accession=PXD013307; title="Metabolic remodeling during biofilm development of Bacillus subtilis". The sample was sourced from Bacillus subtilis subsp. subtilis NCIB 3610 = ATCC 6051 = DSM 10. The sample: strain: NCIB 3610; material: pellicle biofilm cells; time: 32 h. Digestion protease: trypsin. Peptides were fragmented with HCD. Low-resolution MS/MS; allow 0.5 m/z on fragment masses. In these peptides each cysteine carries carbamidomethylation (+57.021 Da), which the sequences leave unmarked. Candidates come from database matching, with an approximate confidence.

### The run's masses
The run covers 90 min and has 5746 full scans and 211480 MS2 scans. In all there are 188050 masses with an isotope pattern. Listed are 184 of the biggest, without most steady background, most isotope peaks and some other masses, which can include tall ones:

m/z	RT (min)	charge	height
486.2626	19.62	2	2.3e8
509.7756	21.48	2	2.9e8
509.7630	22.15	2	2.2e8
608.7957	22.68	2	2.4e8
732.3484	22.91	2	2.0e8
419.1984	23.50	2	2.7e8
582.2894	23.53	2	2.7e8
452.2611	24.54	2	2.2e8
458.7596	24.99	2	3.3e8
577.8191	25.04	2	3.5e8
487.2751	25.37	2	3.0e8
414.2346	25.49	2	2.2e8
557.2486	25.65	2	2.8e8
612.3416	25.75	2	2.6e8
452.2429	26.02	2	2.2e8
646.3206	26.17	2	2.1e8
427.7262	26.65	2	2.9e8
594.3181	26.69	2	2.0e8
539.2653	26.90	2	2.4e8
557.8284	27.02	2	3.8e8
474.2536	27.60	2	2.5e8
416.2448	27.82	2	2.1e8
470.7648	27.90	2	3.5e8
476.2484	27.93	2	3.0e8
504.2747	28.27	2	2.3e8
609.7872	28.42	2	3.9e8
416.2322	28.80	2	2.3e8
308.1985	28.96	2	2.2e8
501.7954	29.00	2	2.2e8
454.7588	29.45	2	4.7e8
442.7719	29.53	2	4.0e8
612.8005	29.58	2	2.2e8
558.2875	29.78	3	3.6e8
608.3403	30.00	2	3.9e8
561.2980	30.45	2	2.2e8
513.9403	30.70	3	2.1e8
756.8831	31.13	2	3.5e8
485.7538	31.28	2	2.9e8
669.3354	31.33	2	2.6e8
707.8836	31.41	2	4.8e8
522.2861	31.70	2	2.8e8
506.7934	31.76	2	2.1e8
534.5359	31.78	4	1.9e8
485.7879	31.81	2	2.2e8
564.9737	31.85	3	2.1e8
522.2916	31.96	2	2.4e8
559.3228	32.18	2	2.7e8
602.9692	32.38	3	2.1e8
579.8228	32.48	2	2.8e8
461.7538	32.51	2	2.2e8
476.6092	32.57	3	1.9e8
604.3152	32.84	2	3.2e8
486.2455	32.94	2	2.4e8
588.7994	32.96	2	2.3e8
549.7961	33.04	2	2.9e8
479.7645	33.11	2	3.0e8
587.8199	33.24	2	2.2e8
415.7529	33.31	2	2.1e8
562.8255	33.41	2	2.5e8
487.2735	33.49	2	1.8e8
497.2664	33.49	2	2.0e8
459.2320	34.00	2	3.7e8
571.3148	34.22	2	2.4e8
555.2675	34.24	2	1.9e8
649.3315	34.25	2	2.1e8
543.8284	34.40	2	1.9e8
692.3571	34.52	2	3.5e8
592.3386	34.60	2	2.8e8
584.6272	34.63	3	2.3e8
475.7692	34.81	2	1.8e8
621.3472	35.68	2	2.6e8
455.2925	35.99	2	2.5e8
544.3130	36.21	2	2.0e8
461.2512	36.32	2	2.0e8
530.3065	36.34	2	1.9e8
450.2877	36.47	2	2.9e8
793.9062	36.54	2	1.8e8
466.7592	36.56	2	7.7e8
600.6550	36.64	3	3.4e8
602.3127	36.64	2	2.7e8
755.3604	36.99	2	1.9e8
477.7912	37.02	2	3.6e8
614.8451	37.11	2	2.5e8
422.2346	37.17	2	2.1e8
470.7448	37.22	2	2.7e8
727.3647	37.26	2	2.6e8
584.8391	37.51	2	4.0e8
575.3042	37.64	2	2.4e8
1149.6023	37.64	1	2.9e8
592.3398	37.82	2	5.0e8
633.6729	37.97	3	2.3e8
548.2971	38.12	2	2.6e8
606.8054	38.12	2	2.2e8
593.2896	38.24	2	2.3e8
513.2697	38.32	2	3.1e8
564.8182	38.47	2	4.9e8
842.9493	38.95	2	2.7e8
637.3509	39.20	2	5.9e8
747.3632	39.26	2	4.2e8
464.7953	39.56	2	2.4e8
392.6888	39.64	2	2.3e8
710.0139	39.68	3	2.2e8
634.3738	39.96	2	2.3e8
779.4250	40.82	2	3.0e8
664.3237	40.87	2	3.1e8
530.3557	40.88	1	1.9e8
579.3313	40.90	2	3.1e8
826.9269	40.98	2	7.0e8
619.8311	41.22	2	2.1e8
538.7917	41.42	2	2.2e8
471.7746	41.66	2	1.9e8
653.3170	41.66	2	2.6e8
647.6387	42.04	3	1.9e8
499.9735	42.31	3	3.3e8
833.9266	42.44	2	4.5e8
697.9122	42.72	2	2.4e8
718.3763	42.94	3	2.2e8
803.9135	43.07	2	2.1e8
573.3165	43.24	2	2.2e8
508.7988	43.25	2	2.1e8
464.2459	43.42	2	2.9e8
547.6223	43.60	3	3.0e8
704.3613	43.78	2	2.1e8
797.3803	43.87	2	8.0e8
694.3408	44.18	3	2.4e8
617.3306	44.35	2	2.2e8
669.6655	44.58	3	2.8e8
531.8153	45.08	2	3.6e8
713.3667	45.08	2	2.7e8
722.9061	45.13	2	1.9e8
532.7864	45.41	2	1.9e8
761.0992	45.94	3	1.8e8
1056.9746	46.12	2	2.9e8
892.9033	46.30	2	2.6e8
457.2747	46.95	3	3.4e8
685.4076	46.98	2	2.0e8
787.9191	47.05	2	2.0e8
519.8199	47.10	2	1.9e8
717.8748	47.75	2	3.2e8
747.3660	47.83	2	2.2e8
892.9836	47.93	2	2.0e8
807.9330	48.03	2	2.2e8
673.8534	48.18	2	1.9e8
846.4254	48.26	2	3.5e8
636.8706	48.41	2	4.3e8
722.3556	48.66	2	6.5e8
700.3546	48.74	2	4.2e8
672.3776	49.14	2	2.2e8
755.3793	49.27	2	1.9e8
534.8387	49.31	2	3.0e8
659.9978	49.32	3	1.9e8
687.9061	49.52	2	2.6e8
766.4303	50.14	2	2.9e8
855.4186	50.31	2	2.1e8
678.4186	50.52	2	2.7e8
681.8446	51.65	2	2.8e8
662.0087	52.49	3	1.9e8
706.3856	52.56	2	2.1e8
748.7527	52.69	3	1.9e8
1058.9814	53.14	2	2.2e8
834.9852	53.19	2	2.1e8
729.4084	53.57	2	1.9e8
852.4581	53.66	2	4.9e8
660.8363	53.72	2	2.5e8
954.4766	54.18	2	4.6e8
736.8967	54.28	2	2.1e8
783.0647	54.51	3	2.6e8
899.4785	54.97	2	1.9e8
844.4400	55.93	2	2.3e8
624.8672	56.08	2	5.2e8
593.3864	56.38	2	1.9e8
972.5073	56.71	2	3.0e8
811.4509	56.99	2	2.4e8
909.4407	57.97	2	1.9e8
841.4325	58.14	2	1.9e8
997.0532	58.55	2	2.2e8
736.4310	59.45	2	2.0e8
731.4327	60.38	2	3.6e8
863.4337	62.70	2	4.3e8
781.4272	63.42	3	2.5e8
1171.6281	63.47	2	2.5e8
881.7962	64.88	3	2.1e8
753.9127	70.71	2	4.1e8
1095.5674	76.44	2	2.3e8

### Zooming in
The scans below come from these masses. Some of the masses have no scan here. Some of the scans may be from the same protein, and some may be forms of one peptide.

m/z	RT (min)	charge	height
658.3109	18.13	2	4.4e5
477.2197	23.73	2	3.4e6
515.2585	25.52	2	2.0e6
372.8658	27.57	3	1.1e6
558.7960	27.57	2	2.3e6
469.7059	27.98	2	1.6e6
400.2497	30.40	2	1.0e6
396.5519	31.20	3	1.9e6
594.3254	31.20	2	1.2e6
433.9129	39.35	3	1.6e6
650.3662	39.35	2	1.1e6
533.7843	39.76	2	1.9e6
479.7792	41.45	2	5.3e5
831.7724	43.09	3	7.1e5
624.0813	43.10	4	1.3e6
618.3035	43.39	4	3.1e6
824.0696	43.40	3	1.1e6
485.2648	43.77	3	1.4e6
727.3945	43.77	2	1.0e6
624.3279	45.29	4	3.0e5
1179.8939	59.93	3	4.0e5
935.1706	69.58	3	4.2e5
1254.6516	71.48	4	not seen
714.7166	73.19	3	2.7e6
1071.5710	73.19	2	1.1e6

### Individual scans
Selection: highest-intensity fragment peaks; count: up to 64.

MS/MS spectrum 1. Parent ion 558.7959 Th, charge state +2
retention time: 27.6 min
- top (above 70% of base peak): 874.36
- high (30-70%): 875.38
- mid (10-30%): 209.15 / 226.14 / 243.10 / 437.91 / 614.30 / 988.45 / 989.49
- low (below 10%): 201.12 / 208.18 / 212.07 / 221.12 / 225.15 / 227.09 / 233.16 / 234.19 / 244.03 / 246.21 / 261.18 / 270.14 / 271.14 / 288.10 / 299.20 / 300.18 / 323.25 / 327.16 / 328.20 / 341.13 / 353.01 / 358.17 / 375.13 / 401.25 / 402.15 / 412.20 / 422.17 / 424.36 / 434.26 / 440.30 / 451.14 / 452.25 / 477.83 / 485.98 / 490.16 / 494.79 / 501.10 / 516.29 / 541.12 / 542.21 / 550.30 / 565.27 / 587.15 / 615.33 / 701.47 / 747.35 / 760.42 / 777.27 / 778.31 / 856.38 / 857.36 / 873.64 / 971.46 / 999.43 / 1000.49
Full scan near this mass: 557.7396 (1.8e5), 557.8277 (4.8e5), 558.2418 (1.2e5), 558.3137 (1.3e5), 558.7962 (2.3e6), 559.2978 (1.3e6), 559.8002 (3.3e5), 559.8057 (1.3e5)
Putative peptide: KNPYYYLR (confident, 99%)
Protein: Fructose-1,6-bisphosphatase class 3 (fbp, Q45597)
Annotation: b2-H2O (225.15), b2-NH3 (226.14), b2 (243.10), y2-NH3 (271.14), y2 (288.10), y3-NH3 (434.26), y6++ (437.91), y3 (451.14), y3 iso1 (452.25), y7++ (494.79), y4 (614.30), y4 iso1 (615.33), y5 (777.27), y5 iso1 (778.31), y6-NH3 (857.36), y6 (874.36), y6 iso1 (875.38), y7-NH3 (971.46), y7 (988.45), y7 iso1 (989.49)

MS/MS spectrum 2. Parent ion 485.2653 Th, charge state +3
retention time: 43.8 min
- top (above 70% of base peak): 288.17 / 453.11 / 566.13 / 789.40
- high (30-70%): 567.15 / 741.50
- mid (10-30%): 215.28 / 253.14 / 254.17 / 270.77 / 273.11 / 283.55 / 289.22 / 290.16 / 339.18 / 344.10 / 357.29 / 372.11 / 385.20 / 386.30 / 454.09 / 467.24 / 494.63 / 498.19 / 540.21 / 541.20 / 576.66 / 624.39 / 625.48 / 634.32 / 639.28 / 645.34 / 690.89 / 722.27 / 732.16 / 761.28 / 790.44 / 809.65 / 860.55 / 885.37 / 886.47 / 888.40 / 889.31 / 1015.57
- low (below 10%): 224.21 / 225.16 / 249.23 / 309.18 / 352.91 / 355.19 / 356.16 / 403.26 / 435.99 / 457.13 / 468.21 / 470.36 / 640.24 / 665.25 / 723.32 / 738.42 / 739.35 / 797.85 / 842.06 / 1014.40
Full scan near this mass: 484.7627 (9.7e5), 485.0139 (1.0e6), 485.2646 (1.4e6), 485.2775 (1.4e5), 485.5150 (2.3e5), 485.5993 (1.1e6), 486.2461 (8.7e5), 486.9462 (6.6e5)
Putative peptide: IRDIFSGVIYDR (confident, 99%)
Protein: Fructose-1,6-bisphosphatase class 3 (fbp, Q45597)
Annotation: b2-NH3 (253.14), y2-NH3 (273.11), b3 (385.20), y3 (453.11), y3 iso1 (454.09), b4 (498.19), y4 (566.13), y4 iso1 (567.15), b5 (645.34), y5 (665.25), y6 (722.27), y6 iso1 (723.32), b7 (789.40), b7 iso1 (790.44), b8 (888.40), b8 iso1 (889.31)

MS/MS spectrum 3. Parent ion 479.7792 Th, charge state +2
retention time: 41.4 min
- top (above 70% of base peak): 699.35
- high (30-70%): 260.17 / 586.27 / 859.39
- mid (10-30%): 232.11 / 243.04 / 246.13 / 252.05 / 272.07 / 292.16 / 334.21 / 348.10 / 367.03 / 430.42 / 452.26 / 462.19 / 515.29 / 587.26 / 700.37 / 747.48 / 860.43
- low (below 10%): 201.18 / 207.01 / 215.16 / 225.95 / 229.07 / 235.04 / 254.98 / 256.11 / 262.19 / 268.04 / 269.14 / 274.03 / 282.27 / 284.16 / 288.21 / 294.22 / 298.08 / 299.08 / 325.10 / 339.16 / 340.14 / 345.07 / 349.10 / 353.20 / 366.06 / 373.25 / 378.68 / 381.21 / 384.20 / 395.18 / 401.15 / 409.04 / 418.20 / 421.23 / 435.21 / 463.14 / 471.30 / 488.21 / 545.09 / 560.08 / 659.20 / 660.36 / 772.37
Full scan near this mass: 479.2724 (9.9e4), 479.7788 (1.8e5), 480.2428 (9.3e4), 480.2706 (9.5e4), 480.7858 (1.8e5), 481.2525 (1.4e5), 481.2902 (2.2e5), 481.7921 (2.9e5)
Putative peptide: VCLANIIR (fairly confident, 95%)
Protein: Fructose-1,6-bisphosphatase class 3 (fbp, Q45597)
Annotation: a2 (232.11), b2-NH3 (243.04), b2 (260.17), y2 (288.21), a3 (345.07), b3 (373.25), y3-NH3 (384.20), y3 (401.15), y7++ (430.42), y4 (515.29), y5 (586.27), y5 iso1 (587.26), y6 (699.35), y6 iso1 (700.37), y7 (859.39), y7 iso1 (860.43)

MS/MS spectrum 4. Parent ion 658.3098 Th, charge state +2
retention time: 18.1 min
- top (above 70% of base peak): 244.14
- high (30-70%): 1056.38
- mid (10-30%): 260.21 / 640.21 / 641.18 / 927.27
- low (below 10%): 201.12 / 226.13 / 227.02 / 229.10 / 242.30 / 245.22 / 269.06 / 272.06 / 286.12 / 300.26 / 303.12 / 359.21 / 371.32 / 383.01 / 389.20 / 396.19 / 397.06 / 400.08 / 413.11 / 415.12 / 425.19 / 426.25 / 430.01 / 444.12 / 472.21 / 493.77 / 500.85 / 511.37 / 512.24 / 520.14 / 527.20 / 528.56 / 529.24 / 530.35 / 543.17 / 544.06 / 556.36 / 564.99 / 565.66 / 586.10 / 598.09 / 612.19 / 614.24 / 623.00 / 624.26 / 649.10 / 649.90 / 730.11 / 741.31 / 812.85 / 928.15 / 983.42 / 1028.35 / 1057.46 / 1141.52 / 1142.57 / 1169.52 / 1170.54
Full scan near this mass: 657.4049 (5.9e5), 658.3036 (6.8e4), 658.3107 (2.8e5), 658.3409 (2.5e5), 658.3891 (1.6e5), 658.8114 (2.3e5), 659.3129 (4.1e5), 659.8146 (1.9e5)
Putative peptide: ADENRPEDEIK (confident, 99%)
Protein: Fructose-1,6-bisphosphatase class 3 (fbp, Q45597)
Annotation: y2 (260.21), y3 (389.20), b4-NH3 (413.11), b5 (586.10), b8 (927.27), b8 iso1 (928.15), y8-NH3 (983.42), b9 (1056.38), b9 iso1 (1057.46), a10 (1141.52), b10 (1169.52), b10 iso1 (1170.54)

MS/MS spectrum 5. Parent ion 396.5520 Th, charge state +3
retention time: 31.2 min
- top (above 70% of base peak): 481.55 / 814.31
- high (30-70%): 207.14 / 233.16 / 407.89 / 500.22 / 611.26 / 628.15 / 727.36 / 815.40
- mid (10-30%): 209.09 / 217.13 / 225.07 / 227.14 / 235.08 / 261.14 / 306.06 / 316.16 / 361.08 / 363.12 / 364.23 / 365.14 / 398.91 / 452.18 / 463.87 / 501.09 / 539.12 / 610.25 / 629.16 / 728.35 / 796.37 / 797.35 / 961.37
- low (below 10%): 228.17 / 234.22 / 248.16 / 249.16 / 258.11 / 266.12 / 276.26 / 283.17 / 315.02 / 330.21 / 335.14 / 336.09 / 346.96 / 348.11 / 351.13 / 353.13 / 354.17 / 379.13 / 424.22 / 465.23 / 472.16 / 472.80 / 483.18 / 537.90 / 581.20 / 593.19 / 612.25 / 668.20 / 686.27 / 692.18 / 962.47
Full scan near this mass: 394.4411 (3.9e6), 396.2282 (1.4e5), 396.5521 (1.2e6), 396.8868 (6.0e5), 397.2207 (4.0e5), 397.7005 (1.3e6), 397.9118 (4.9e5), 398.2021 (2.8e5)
Putative peptide: LLFSVQHSEK (confident, 99%)
Protein: Fructose-1,6-bisphosphatase class 3 (fbp, Q45597)
Annotation: b2-H2O (209.09), b2 (227.14), y2-H2O (258.11), y3 (363.12), y7++ (407.89), y8-H2O++ (472.16), y8++ (481.55), y4-NH3 (483.18), y4 (500.22), y4 iso1 (501.09), y9++ (537.90), y5-H2O (610.25), y5 (628.15), y5 iso1 (629.16), y6 (727.36), y6 iso1 (728.35), y7-H2O (796.37), y7 (814.31), y7 iso1 (815.40), y8 (961.37), y8 iso1 (962.47)

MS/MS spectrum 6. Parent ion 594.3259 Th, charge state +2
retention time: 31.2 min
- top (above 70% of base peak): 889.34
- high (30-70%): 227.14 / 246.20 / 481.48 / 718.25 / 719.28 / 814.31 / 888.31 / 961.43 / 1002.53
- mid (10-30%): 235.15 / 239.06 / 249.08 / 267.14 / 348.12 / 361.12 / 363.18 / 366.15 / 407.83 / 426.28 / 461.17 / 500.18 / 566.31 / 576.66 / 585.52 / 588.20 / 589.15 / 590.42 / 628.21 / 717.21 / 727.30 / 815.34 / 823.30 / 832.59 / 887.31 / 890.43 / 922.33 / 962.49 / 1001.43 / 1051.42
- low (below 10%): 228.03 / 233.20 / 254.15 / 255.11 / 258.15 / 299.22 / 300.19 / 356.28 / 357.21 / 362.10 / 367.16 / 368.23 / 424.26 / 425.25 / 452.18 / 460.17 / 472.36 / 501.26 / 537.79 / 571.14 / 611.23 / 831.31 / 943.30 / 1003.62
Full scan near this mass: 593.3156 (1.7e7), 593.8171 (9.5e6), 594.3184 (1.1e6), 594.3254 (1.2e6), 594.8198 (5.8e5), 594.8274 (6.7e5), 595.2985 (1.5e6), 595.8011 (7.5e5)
The same neutral mass as scan 5, in a different charge state and at about the same time. Shared peaks include scan 5's y4, y5, y6, y7, y7++, y8, y8++ and y9++.
Putative peptide: LLFSVQHSEK (confident, 99%)
Protein: Fructose-1,6-bisphosphatase class 3 (fbp, Q45597)
Annotation: b2 (227.14), y2-H2O (258.15), b3-H2O (356.28), y3 (363.18), y7++ (407.83), b4 (461.17), y8++ (481.48), y4 (500.18), y9++ (537.79), prec-H2O++ (585.52), y5-NH3 (611.23), y5 (628.21), y6 (727.30), y7 (814.31), y7 iso1 (815.34), y8 (961.43), y8 iso1 (962.49)

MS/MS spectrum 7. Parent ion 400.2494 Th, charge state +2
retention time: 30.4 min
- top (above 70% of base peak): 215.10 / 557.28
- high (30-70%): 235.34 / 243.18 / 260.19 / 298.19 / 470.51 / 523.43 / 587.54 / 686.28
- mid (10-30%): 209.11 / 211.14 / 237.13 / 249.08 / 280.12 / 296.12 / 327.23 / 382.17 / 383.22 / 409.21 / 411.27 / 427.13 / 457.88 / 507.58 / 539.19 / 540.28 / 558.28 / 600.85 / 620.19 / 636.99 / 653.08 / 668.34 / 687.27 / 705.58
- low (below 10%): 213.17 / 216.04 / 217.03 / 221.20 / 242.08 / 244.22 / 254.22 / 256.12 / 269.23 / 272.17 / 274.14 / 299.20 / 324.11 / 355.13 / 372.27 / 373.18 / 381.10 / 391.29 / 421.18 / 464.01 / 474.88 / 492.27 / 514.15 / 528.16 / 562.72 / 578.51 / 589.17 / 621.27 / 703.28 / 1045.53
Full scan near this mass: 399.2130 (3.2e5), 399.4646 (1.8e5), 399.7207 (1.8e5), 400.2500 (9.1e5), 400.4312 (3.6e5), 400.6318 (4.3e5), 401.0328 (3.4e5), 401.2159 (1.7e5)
Putative peptide: LESPIIK (fairly confident, 95%)
Protein: Fructose-1,6-bisphosphatase class 3 (fbp, Q45597)
Annotation: a2 (215.10), y2-H2O (242.08), b2 (243.18), y2 (260.19), y3-H2O (355.13), y3 (373.18), prec-H2O++ (391.29), b4-H2O (409.21), b4 (427.13), y4 (470.51), y5 (557.28), y5 iso1 (558.28), y6-H2O (668.34), y6 (686.28), y6 iso1 (687.27)

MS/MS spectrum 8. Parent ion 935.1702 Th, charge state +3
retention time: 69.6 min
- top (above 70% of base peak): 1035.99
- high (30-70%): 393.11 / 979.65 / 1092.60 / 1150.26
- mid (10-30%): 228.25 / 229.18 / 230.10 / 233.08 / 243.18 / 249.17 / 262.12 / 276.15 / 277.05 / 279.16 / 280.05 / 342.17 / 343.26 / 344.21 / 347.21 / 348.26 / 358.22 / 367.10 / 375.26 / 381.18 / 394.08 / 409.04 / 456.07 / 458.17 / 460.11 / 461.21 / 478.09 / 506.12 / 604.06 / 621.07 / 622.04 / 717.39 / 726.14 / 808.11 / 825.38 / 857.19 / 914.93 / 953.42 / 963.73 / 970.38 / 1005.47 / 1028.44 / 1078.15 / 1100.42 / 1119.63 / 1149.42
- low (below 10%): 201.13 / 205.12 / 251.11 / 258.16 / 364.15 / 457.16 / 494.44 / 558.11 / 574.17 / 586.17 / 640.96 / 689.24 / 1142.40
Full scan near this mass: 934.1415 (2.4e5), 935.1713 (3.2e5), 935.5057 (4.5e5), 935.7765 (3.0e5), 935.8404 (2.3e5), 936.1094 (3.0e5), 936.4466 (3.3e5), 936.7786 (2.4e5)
Putative peptide: YDNLDIIEDVYGINLRPLLNLAEK (confident, 99%)
Protein: Fructose-1,6-bisphosphatase class 3 (fbp, Q45597)
Annotation: a2 (251.11), y2-H2O (258.16), y2 (276.15), b2 (279.16), y3 (347.21), b3 (393.11), b3 iso1 (394.08), y4 (460.11), b4 (506.12), y5 (574.17), b5 (621.07), y13++ (726.14), y15++ (857.19), y18++ (1035.99), y19++ (1092.60)

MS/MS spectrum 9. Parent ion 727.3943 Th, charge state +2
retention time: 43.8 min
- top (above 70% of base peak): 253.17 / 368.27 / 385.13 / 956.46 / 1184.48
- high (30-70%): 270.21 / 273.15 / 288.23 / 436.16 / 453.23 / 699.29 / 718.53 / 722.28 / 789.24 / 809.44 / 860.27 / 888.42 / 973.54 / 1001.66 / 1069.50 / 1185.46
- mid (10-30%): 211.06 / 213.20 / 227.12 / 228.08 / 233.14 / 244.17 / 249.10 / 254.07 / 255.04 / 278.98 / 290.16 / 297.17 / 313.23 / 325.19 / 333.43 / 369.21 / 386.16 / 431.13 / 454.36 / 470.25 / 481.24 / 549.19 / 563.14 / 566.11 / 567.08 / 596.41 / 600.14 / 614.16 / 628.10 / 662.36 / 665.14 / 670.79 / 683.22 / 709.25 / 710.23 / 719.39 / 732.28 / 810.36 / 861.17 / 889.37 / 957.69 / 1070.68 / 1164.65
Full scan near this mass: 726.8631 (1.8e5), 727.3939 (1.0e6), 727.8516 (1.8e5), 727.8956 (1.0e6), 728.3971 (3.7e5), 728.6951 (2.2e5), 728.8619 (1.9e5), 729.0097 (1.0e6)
The same neutral mass as scan 2, in a different charge state and at about the same time. Shared peaks include that scan's b3, b7, b8, y3, y4, y5 and y6.
Putative peptide: IRDIFSGVIYDR (confident, 99%)
Protein: Fructose-1,6-bisphosphatase class 3 (fbp, Q45597)
Annotation: b2-NH3 (253.17), b2 (270.21), y2 (290.16), b3 (385.13), b3 iso1 (386.16), y3 (453.23), y3 iso1 (454.36), a4 (470.25), b4-NH3 (481.24), y4-NH3 (549.19), y4 (566.11), y5 (665.14), y11++ (670.79), prec-H2O++ (718.53), y6 (722.28), b6 (732.28), b7 (789.24), y7 (809.44), y7 iso1 (810.36), b8 (888.42), b8 iso1 (889.37), y8 (956.46), b9 (1001.66), y9 (1069.50), y9 iso1 (1070.68), b10 (1164.65), y10 (1184.48), y10 iso1 (1185.46)

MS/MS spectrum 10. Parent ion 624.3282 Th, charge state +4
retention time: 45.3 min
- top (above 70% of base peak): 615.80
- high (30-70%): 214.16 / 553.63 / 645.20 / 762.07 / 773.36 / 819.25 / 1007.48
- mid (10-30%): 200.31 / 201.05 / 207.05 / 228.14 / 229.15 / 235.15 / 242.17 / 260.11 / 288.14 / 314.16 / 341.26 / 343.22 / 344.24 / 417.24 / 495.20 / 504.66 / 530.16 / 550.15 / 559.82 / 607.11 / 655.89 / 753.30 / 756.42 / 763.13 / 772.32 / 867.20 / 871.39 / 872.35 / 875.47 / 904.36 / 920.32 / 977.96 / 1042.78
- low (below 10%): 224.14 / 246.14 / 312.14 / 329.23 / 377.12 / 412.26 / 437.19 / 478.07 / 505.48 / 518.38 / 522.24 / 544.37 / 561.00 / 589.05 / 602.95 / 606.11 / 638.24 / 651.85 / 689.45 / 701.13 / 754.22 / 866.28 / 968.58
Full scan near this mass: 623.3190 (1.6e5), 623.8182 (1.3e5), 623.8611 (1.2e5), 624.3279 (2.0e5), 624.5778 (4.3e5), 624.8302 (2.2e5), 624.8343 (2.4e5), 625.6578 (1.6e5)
Putative peptide: NILAEFGLNPDHGHIIN[Deamidated]GHTPVK (fairly confident, 95%)
Protein: Fructose-1,6-bisphosphatase class 3 (fbp, Q45597)
Annotation: b2 (228.14), y2 (246.14), b3 (341.26), y3 (343.22), b4 (412.26), y6 (638.24), y12++ (655.89), y7 (753.30), y7 iso1 (754.22), y14++ (762.07), y15++ (819.25), b16++ (871.39), y16++ (875.47)

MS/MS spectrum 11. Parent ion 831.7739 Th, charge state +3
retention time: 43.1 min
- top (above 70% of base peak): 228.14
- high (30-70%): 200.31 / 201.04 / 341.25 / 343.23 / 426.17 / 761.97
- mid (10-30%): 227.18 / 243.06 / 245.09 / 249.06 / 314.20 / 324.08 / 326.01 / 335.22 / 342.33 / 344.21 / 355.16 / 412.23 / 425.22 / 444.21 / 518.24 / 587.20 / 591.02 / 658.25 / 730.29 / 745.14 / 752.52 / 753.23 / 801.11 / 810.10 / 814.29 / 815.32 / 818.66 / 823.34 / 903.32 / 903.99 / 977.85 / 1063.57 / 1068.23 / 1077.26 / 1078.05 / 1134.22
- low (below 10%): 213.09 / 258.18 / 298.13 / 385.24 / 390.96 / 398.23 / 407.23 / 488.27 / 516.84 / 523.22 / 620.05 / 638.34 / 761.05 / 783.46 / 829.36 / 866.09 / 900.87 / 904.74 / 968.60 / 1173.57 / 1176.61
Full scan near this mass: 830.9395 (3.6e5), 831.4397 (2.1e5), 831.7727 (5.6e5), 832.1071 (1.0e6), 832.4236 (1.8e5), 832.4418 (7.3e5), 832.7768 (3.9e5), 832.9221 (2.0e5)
Compared with scan 10, this peptide measures about 0.98 Da lighter. The peaks in common include scan 10's b2, b3, b4, y3 and y6.
Putative peptide: NILAEFGLNPDHGHIINGHTPVK (confident, 99%)
Protein: Fructose-1,6-bisphosphatase class 3 (fbp, Q45597)
Annotation: a2 (200.31), b2 (228.14), b3 (341.25), y3 (343.23), b4 (412.23), y4 (444.21), y6 (638.34), y7 or y14-H2O++ (752.52), y15++ (818.66), y20++ (1077.26)

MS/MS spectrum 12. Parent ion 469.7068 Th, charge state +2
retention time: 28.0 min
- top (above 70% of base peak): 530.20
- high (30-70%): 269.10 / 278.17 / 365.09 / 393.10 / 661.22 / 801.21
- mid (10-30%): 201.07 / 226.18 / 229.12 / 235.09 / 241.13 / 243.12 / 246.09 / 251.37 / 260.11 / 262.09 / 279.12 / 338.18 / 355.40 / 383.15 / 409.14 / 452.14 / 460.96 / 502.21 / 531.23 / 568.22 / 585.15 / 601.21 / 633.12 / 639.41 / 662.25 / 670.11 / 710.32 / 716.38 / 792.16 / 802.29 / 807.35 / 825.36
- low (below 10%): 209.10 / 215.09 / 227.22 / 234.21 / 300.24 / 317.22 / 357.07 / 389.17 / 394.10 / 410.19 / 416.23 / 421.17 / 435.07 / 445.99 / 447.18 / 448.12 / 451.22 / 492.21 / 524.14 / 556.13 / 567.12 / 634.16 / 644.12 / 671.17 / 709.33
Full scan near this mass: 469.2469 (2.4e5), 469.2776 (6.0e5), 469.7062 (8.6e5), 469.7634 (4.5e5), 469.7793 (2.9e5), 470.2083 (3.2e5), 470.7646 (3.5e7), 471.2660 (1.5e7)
Putative peptide: HMNFMMK (confident, 99%)
Protein: Fructose-1,6-bisphosphatase class 3 (fbp, Q45597)
Annotation: a2 (241.13), y2-H2O (260.11), b2 (269.10), y2 (278.17), b3-H2O (365.09), b3 (383.15), y3 (409.14), prec-H2O++ (460.96), b4 (530.20), b4 iso1 (531.23), y4 (556.13), b5 (661.22), b5 iso1 (662.25), y6 (801.21), y6 iso1 (802.29)

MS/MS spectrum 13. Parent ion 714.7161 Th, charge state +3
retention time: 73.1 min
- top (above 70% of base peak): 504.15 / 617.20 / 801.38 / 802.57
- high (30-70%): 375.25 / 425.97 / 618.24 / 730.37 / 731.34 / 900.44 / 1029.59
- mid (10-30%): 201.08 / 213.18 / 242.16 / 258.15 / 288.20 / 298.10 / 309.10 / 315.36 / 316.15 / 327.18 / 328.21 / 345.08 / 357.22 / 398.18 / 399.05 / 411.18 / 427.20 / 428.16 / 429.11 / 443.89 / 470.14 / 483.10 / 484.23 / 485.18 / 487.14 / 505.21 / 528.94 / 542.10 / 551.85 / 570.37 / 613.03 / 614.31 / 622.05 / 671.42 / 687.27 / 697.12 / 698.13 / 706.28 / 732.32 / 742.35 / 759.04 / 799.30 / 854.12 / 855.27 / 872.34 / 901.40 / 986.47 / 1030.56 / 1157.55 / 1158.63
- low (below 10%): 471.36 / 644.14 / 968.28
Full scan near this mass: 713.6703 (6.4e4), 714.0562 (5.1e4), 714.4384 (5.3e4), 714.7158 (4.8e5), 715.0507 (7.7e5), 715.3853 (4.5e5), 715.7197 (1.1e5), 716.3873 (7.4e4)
Putative peptide: ETNVGEELLQEVAILESLR (confident, 99%)
Protein: Fructose-1,6-bisphosphatase class 3 (fbp, Q45597)
Annotation: y2 (288.20), y5++ (309.10), b3 (345.08), y3 (375.25), b5-H2O (483.10), y4-NH3 (487.14), y4 (504.15), y4 iso1 (505.21), y5 (617.20), y5 iso1 (618.24), b11++ (622.05), b12++ (671.42), y6 (730.37), y6 iso1 (731.34), y7 (801.38), b8-NH3 (855.27), b8 (872.34), y8 (900.44), y8 iso1 (901.40), y9 (1029.59), y9 iso1 (1030.56), y10 (1157.55), y10 iso1 (1158.63)

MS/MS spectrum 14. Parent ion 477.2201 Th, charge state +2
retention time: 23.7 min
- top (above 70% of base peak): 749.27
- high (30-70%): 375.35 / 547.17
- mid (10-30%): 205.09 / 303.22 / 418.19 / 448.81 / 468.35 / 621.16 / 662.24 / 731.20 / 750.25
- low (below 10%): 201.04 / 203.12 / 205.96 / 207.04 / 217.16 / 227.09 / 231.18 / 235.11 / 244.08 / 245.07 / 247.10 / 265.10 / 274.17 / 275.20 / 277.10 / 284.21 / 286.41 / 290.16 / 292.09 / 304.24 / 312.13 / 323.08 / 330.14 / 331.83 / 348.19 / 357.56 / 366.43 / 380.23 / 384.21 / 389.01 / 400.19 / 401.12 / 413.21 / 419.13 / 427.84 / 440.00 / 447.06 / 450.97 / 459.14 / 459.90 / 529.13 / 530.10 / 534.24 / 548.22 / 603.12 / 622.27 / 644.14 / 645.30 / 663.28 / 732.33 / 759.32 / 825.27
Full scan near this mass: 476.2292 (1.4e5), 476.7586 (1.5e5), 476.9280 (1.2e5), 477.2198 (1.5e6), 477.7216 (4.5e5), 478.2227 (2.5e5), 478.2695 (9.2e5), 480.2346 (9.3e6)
Putative peptide: none found

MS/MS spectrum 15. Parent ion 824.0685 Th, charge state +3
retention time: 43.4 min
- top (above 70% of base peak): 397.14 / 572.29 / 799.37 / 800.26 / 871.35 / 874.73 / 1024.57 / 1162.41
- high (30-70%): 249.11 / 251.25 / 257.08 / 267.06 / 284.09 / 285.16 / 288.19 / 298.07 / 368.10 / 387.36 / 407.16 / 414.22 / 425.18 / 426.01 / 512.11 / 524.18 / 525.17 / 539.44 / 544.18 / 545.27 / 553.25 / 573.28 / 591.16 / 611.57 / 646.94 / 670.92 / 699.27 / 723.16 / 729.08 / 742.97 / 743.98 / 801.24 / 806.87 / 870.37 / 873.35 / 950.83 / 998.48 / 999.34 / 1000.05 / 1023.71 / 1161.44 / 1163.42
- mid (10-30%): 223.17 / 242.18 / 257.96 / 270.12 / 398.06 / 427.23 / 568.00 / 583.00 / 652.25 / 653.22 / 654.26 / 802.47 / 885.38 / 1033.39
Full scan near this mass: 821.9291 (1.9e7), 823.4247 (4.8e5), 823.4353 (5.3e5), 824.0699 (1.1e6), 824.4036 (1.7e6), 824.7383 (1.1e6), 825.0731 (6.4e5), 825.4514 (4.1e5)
Putative peptide: GTEHFVSDLHGEYQAFQHVLR (confident, 99%)
Protein: Fructose-1,6-bisphosphatase class 3 (fbp, Q45597)
Annotation: y2-H2O or b3-H2O (270.12), y2 (288.19), y3 (387.36), b4 (425.18), y4 (524.18), b5 (572.29), b5 iso1 (573.28), b11++ (591.16), y5 (652.25), b6-H2O (653.22), y12++ (742.97), y6 or y13++ (799.37), y7 (870.37), b8 (873.35), y8 (998.48), y17++ (1023.71), b18-H2O++ (1033.39), y9 (1161.44)

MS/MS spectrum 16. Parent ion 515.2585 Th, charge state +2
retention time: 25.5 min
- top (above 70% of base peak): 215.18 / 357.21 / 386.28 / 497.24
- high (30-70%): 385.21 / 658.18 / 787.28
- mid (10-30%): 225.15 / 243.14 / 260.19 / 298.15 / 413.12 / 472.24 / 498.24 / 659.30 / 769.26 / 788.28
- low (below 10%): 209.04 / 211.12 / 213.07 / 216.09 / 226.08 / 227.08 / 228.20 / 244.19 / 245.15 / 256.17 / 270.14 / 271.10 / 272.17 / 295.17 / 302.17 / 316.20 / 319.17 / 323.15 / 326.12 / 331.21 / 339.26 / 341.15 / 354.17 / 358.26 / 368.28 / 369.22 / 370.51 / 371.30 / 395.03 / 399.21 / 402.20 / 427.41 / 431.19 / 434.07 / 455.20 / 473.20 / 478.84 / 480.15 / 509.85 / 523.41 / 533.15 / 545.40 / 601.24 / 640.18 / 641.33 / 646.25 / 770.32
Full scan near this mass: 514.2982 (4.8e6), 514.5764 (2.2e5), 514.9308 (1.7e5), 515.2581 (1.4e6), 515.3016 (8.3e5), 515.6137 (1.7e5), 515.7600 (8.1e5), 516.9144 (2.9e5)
Putative peptide: EIEGEDPIK (confident, 99%)
Protein: Fructose-1,6-bisphosphatase class 3 (fbp, Q45597)
Annotation: a2 (215.18), b2-H2O (225.15), b2 (243.14), y2 (260.19), b3-H2O (354.17), y3 (357.21), y3 iso1 (358.26), y4-NH3 (455.20), y4 (472.24), y4 iso1 (473.20), y5 (601.24), y6-NH3 (641.33), y6 (658.18), y6 iso1 (659.30), y7-H2O (769.26), y7 (787.28), y7 iso1 (788.28)

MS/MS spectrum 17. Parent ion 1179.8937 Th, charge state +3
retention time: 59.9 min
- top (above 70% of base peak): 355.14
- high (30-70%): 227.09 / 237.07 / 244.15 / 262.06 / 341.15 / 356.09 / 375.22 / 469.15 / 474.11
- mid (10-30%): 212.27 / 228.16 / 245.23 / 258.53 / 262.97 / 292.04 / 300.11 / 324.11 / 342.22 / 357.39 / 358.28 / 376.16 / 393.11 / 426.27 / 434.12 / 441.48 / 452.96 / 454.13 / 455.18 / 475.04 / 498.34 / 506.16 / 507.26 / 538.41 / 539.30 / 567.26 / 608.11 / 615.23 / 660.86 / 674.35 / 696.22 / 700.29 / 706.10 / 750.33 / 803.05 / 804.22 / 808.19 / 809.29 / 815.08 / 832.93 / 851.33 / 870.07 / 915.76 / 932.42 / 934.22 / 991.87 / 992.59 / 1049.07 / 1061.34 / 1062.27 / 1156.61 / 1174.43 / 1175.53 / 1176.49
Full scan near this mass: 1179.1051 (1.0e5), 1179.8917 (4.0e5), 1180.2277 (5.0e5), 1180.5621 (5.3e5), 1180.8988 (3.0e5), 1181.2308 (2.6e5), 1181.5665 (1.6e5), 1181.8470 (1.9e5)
Putative peptide: TYQLENTCFATINPEQPDQLLEEEAEVIDK (fairly confident, 90%)
Protein: Fructose-1,6-bisphosphatase class 3 (fbp, Q45597)
Annotation: a2 (237.07), y2 (262.06), y3 (375.22), b3 (393.11), y4 (474.11), y4 iso1 (475.04), b4 (506.16), y6 (674.35), y8 (932.42), y17++ (991.87), y9 (1061.34), b18++ (1062.27), y10 (1174.43), y10 iso1 (1175.53)

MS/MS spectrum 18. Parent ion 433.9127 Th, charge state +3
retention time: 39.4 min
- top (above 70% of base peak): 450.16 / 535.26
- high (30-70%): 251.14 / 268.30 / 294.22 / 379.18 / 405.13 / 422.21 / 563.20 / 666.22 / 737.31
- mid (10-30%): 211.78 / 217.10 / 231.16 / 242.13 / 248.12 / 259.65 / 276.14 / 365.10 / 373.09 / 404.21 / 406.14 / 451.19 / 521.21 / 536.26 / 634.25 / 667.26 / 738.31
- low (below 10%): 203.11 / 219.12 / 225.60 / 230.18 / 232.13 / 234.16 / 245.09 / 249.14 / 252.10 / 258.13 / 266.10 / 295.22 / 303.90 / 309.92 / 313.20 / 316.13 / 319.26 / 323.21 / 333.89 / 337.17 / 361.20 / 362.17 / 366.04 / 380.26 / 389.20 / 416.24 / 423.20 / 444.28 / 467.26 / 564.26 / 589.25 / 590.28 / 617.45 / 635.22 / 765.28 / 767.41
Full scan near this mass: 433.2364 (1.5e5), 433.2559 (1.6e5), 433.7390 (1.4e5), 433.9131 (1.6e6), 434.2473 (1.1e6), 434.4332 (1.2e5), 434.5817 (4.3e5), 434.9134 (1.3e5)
Putative peptide: IHQAIAMIQFK (confident, 99%)
Protein: Fructose-1,6-bisphosphatase class 3 (fbp, Q45597)
Annotation: y3++ (211.78), b4++ (225.60), b2 (251.14), y4++ (268.30), y2-H2O (276.14), y2 (294.22), b3 (379.18), b3 iso1 (380.26), y3-H2O (404.21), y3-NH3 (405.13), y3-NH3 iso1 (406.14), y3 (422.21), y3 iso1 (423.20), b4 (450.16), b4 iso1 (451.19), y4 (535.26), y4 iso1 (536.26), b5 (563.20), b5 iso1 (564.26), b6 (634.25), b6 iso1 (635.22), y5 (666.22), y5 iso1 (667.26), y6 (737.31), y6 iso1 (738.31), b7 (765.28)

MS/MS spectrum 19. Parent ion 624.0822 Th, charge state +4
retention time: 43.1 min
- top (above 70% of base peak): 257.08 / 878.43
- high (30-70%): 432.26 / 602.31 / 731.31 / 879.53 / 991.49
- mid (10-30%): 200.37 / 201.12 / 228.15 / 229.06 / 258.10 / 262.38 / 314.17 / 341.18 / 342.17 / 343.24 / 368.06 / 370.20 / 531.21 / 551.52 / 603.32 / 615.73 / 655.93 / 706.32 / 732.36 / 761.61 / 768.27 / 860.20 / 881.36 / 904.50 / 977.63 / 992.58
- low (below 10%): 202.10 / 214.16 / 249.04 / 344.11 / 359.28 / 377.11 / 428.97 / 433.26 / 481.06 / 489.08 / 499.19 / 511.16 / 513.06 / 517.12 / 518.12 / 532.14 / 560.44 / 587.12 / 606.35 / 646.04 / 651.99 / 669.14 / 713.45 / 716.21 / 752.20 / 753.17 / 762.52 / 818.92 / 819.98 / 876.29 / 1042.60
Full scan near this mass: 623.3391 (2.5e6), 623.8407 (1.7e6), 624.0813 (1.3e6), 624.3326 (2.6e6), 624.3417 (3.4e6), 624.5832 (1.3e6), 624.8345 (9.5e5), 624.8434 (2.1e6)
The same neutral mass as scan 11, in a different charge state and at about the same time. Recurring here: scan 11's b2, b3, y3 and y15++.
Putative peptide: NILAEFGLNPDHGHIINGHTPVK (fairly confident, 90%)
Protein: Fructose-1,6-bisphosphatase class 3 (fbp, Q45597)
Annotation: b2 (228.15), b3 (341.18), y3 (343.24), y11++ (587.12), y18+++ (651.99), y14++ (761.61), y15++ (818.92)

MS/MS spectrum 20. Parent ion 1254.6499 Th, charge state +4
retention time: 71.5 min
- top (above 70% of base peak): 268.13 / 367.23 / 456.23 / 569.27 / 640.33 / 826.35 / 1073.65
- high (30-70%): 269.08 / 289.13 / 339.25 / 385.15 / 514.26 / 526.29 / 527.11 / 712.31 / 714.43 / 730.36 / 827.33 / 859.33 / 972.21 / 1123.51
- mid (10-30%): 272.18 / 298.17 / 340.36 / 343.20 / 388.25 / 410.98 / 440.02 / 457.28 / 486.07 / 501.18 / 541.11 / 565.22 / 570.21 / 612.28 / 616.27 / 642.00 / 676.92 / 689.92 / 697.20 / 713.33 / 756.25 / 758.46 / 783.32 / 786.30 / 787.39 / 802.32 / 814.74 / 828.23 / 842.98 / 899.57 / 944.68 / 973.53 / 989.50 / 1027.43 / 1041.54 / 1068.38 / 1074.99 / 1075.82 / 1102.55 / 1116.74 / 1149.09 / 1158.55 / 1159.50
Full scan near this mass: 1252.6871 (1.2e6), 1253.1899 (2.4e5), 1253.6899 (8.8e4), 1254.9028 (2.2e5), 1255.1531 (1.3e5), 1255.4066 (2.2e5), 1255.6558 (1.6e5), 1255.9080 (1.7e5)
Putative peptide: unidentified

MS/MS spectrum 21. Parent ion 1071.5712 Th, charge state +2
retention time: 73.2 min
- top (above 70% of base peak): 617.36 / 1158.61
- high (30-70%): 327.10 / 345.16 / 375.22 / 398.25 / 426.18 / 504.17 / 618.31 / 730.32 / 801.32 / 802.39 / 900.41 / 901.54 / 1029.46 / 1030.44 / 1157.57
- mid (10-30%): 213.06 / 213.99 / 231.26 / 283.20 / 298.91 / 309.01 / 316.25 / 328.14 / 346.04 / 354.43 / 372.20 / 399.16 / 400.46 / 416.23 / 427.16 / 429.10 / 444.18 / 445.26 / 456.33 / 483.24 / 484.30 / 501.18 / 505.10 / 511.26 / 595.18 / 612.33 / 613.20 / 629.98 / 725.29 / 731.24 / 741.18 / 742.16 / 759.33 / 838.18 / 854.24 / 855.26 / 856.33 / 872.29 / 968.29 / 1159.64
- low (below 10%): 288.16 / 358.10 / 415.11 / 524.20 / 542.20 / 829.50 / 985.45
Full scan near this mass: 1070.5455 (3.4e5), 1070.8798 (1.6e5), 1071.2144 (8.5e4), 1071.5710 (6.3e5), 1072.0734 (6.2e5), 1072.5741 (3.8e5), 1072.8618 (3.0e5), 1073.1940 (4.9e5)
Same neutral mass as scan 13, in a different charge state and at about the same time. The peaks in common include that scan's y3, y4, y5, y6, y7, y8, y9 and y10.
Putative peptide: ETNVGEELLQEVAILESLR (confident, 99%)
Protein: Fructose-1,6-bisphosphatase class 3 (fbp, Q45597)
Annotation: b2-H2O (213.06), y2 (288.16), b3-H2O (327.10), b3 (345.16), y3-NH3 (358.10), y3 (375.22), a4 (416.23), b4-H2O (426.18), b4 (444.18), b5-H2O (483.24), b5 (501.18), y4 (504.17), y4 iso1 (505.10), b6-NH3 (613.20), y5 (617.36), y5 iso1 (618.31), b6 (629.98), y6 (730.32), b7-H2O (741.18), b7-NH3 (742.16), b7 (759.33), y7 (801.32), y7 iso1 (802.39), b8-H2O (854.24), b8-NH3 (855.26), b8-NH3 iso1 (856.33), b8 (872.29), y8 (900.41), b9-NH3 (968.29), b9 (985.45), y9 (1029.46), y10 (1157.57)

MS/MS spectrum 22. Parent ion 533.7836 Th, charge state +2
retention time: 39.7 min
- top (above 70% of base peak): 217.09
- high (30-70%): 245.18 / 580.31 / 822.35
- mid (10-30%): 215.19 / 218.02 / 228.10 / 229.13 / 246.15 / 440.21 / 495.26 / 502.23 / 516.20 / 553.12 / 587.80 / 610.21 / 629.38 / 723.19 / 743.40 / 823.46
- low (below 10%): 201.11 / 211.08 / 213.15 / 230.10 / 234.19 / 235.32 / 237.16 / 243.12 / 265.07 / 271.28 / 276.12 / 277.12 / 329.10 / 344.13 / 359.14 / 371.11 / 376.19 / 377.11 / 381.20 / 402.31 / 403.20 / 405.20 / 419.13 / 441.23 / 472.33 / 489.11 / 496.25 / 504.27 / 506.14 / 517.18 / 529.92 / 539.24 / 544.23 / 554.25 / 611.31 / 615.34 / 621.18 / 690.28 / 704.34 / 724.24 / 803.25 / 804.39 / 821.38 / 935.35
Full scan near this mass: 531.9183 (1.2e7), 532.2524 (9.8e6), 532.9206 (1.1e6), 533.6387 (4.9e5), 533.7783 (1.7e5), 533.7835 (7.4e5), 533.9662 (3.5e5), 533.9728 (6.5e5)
Putative peptide: MIVIDGGFSK (confident, 99%)
Protein: Fructose-1,6-bisphosphatase class 3 (fbp, Q45597)
Annotation: a2 (217.09), y2 (234.19), b2 (245.18), b3 (344.13), y3 (381.20), y5 (495.26), y5 iso1 (496.25), y6 (610.21), b6 (629.38), y7 (723.19), y7 iso1 (724.24), y8 (822.35), y8 iso1 (823.46), y9 (935.35)

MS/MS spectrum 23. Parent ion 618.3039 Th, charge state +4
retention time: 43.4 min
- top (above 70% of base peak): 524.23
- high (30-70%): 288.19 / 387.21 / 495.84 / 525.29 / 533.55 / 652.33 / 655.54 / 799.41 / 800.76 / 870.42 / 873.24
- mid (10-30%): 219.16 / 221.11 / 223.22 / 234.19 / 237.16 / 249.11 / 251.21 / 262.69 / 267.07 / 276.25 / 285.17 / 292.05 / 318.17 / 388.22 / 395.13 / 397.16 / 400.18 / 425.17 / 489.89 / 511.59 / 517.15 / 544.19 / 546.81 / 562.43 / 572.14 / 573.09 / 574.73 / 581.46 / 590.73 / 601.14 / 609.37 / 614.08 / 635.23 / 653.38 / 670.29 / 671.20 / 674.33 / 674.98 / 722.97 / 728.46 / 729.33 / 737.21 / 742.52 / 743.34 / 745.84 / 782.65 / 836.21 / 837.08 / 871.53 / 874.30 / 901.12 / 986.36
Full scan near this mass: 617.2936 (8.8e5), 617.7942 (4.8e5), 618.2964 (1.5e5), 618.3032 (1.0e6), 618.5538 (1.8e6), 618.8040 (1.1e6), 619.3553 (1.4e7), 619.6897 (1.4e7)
Same neutral mass as scan 15, in a different charge state and at about the same time. The peaks in common include scan 15's b8, b11++, y2, y3, y4, y5, y7 and y12++.
Putative peptide: GTEHFVSDLHGEYQAFQHVLR (confident, 99%)
Protein: Fructose-1,6-bisphosphatase class 3 (fbp, Q45597)
Annotation: y4++ (262.69), y2 (288.19), y3 (387.21), y3 iso1 (388.22), a4 (397.16), y6++ (400.18), b4 (425.17), y12+++ (495.84), y4 (524.23), y4 iso1 (525.29), y13+++ (533.55), a5 (544.19), b10++ (562.43), b5 (572.14), b5 iso1 (573.09), b11++ (590.73), prec-H2O++++ (614.08), y5 (652.33), y5 iso1 (653.38), b12++ (655.54), b6 (671.20), y11++ (674.33), y12++ (743.34), y6 (799.41), b14++ (800.76), y7 (870.42), y7 iso1 (871.53), b8 (873.24), b8 iso1 (874.30), b9 (986.36)

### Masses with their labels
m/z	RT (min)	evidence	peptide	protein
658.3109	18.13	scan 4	ADENRPEDEIK	fbp
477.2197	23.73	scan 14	unknown	-
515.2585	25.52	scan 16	EIEGEDPIK	fbp
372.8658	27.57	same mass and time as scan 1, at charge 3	KNPYYYLR	fbp
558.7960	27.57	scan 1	KNPYYYLR	fbp
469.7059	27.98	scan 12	HMNFMMK	fbp
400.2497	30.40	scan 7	LESPIIK	fbp
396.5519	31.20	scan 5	LLFSVQHSEK	fbp
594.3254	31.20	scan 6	LLFSVQHSEK	fbp
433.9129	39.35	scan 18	IHQAIAMIQFK	fbp
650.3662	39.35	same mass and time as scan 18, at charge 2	IHQAIAMIQFK	fbp
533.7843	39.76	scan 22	MIVIDGGFSK	fbp
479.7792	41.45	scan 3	VCLANIIR	fbp
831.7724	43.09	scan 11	NILAEFGLNPDHGHIINGHTPVK	fbp
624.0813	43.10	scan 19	NILAEFGLNPDHGHIINGHTPVK	fbp
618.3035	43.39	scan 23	GTEHFVSDLHGEYQAFQHVLR	fbp
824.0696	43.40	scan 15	GTEHFVSDLHGEYQAFQHVLR	fbp
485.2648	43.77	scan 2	IRDIFSGVIYDR	fbp
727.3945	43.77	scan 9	IRDIFSGVIYDR	fbp
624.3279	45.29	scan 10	NILAEFGLNPDHGHIIN[Deamidated]GHTPVK	fbp
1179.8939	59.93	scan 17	TYQLENTCFATINPEQPDQLLEEEAEVIDK	fbp
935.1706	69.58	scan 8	YDNLDIIEDVYGINLRPLLNLAEK	fbp
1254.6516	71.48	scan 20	unknown	-
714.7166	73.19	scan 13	ETNVGEELLQEVAILESLR	fbp
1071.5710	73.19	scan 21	ETNVGEELLQEVAILESLR	fbp

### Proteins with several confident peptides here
- Scans 1, 2, 3, 4, 5, 6, 7, 8, 9, 10, 11, 12, 13, 15, 16, 17, 18, 19, 21, 22 and 23: 15 peptides of Fructose-1,6-bisphosphatase class 3 (fbp, Q45597). These scans cover residues 35-55, 65-76, 239-246, 251-274, 286-296, 301-318, 347-386, 390-396, 498-505, 513-544, 549-558 and 617-635 of its 641 residues.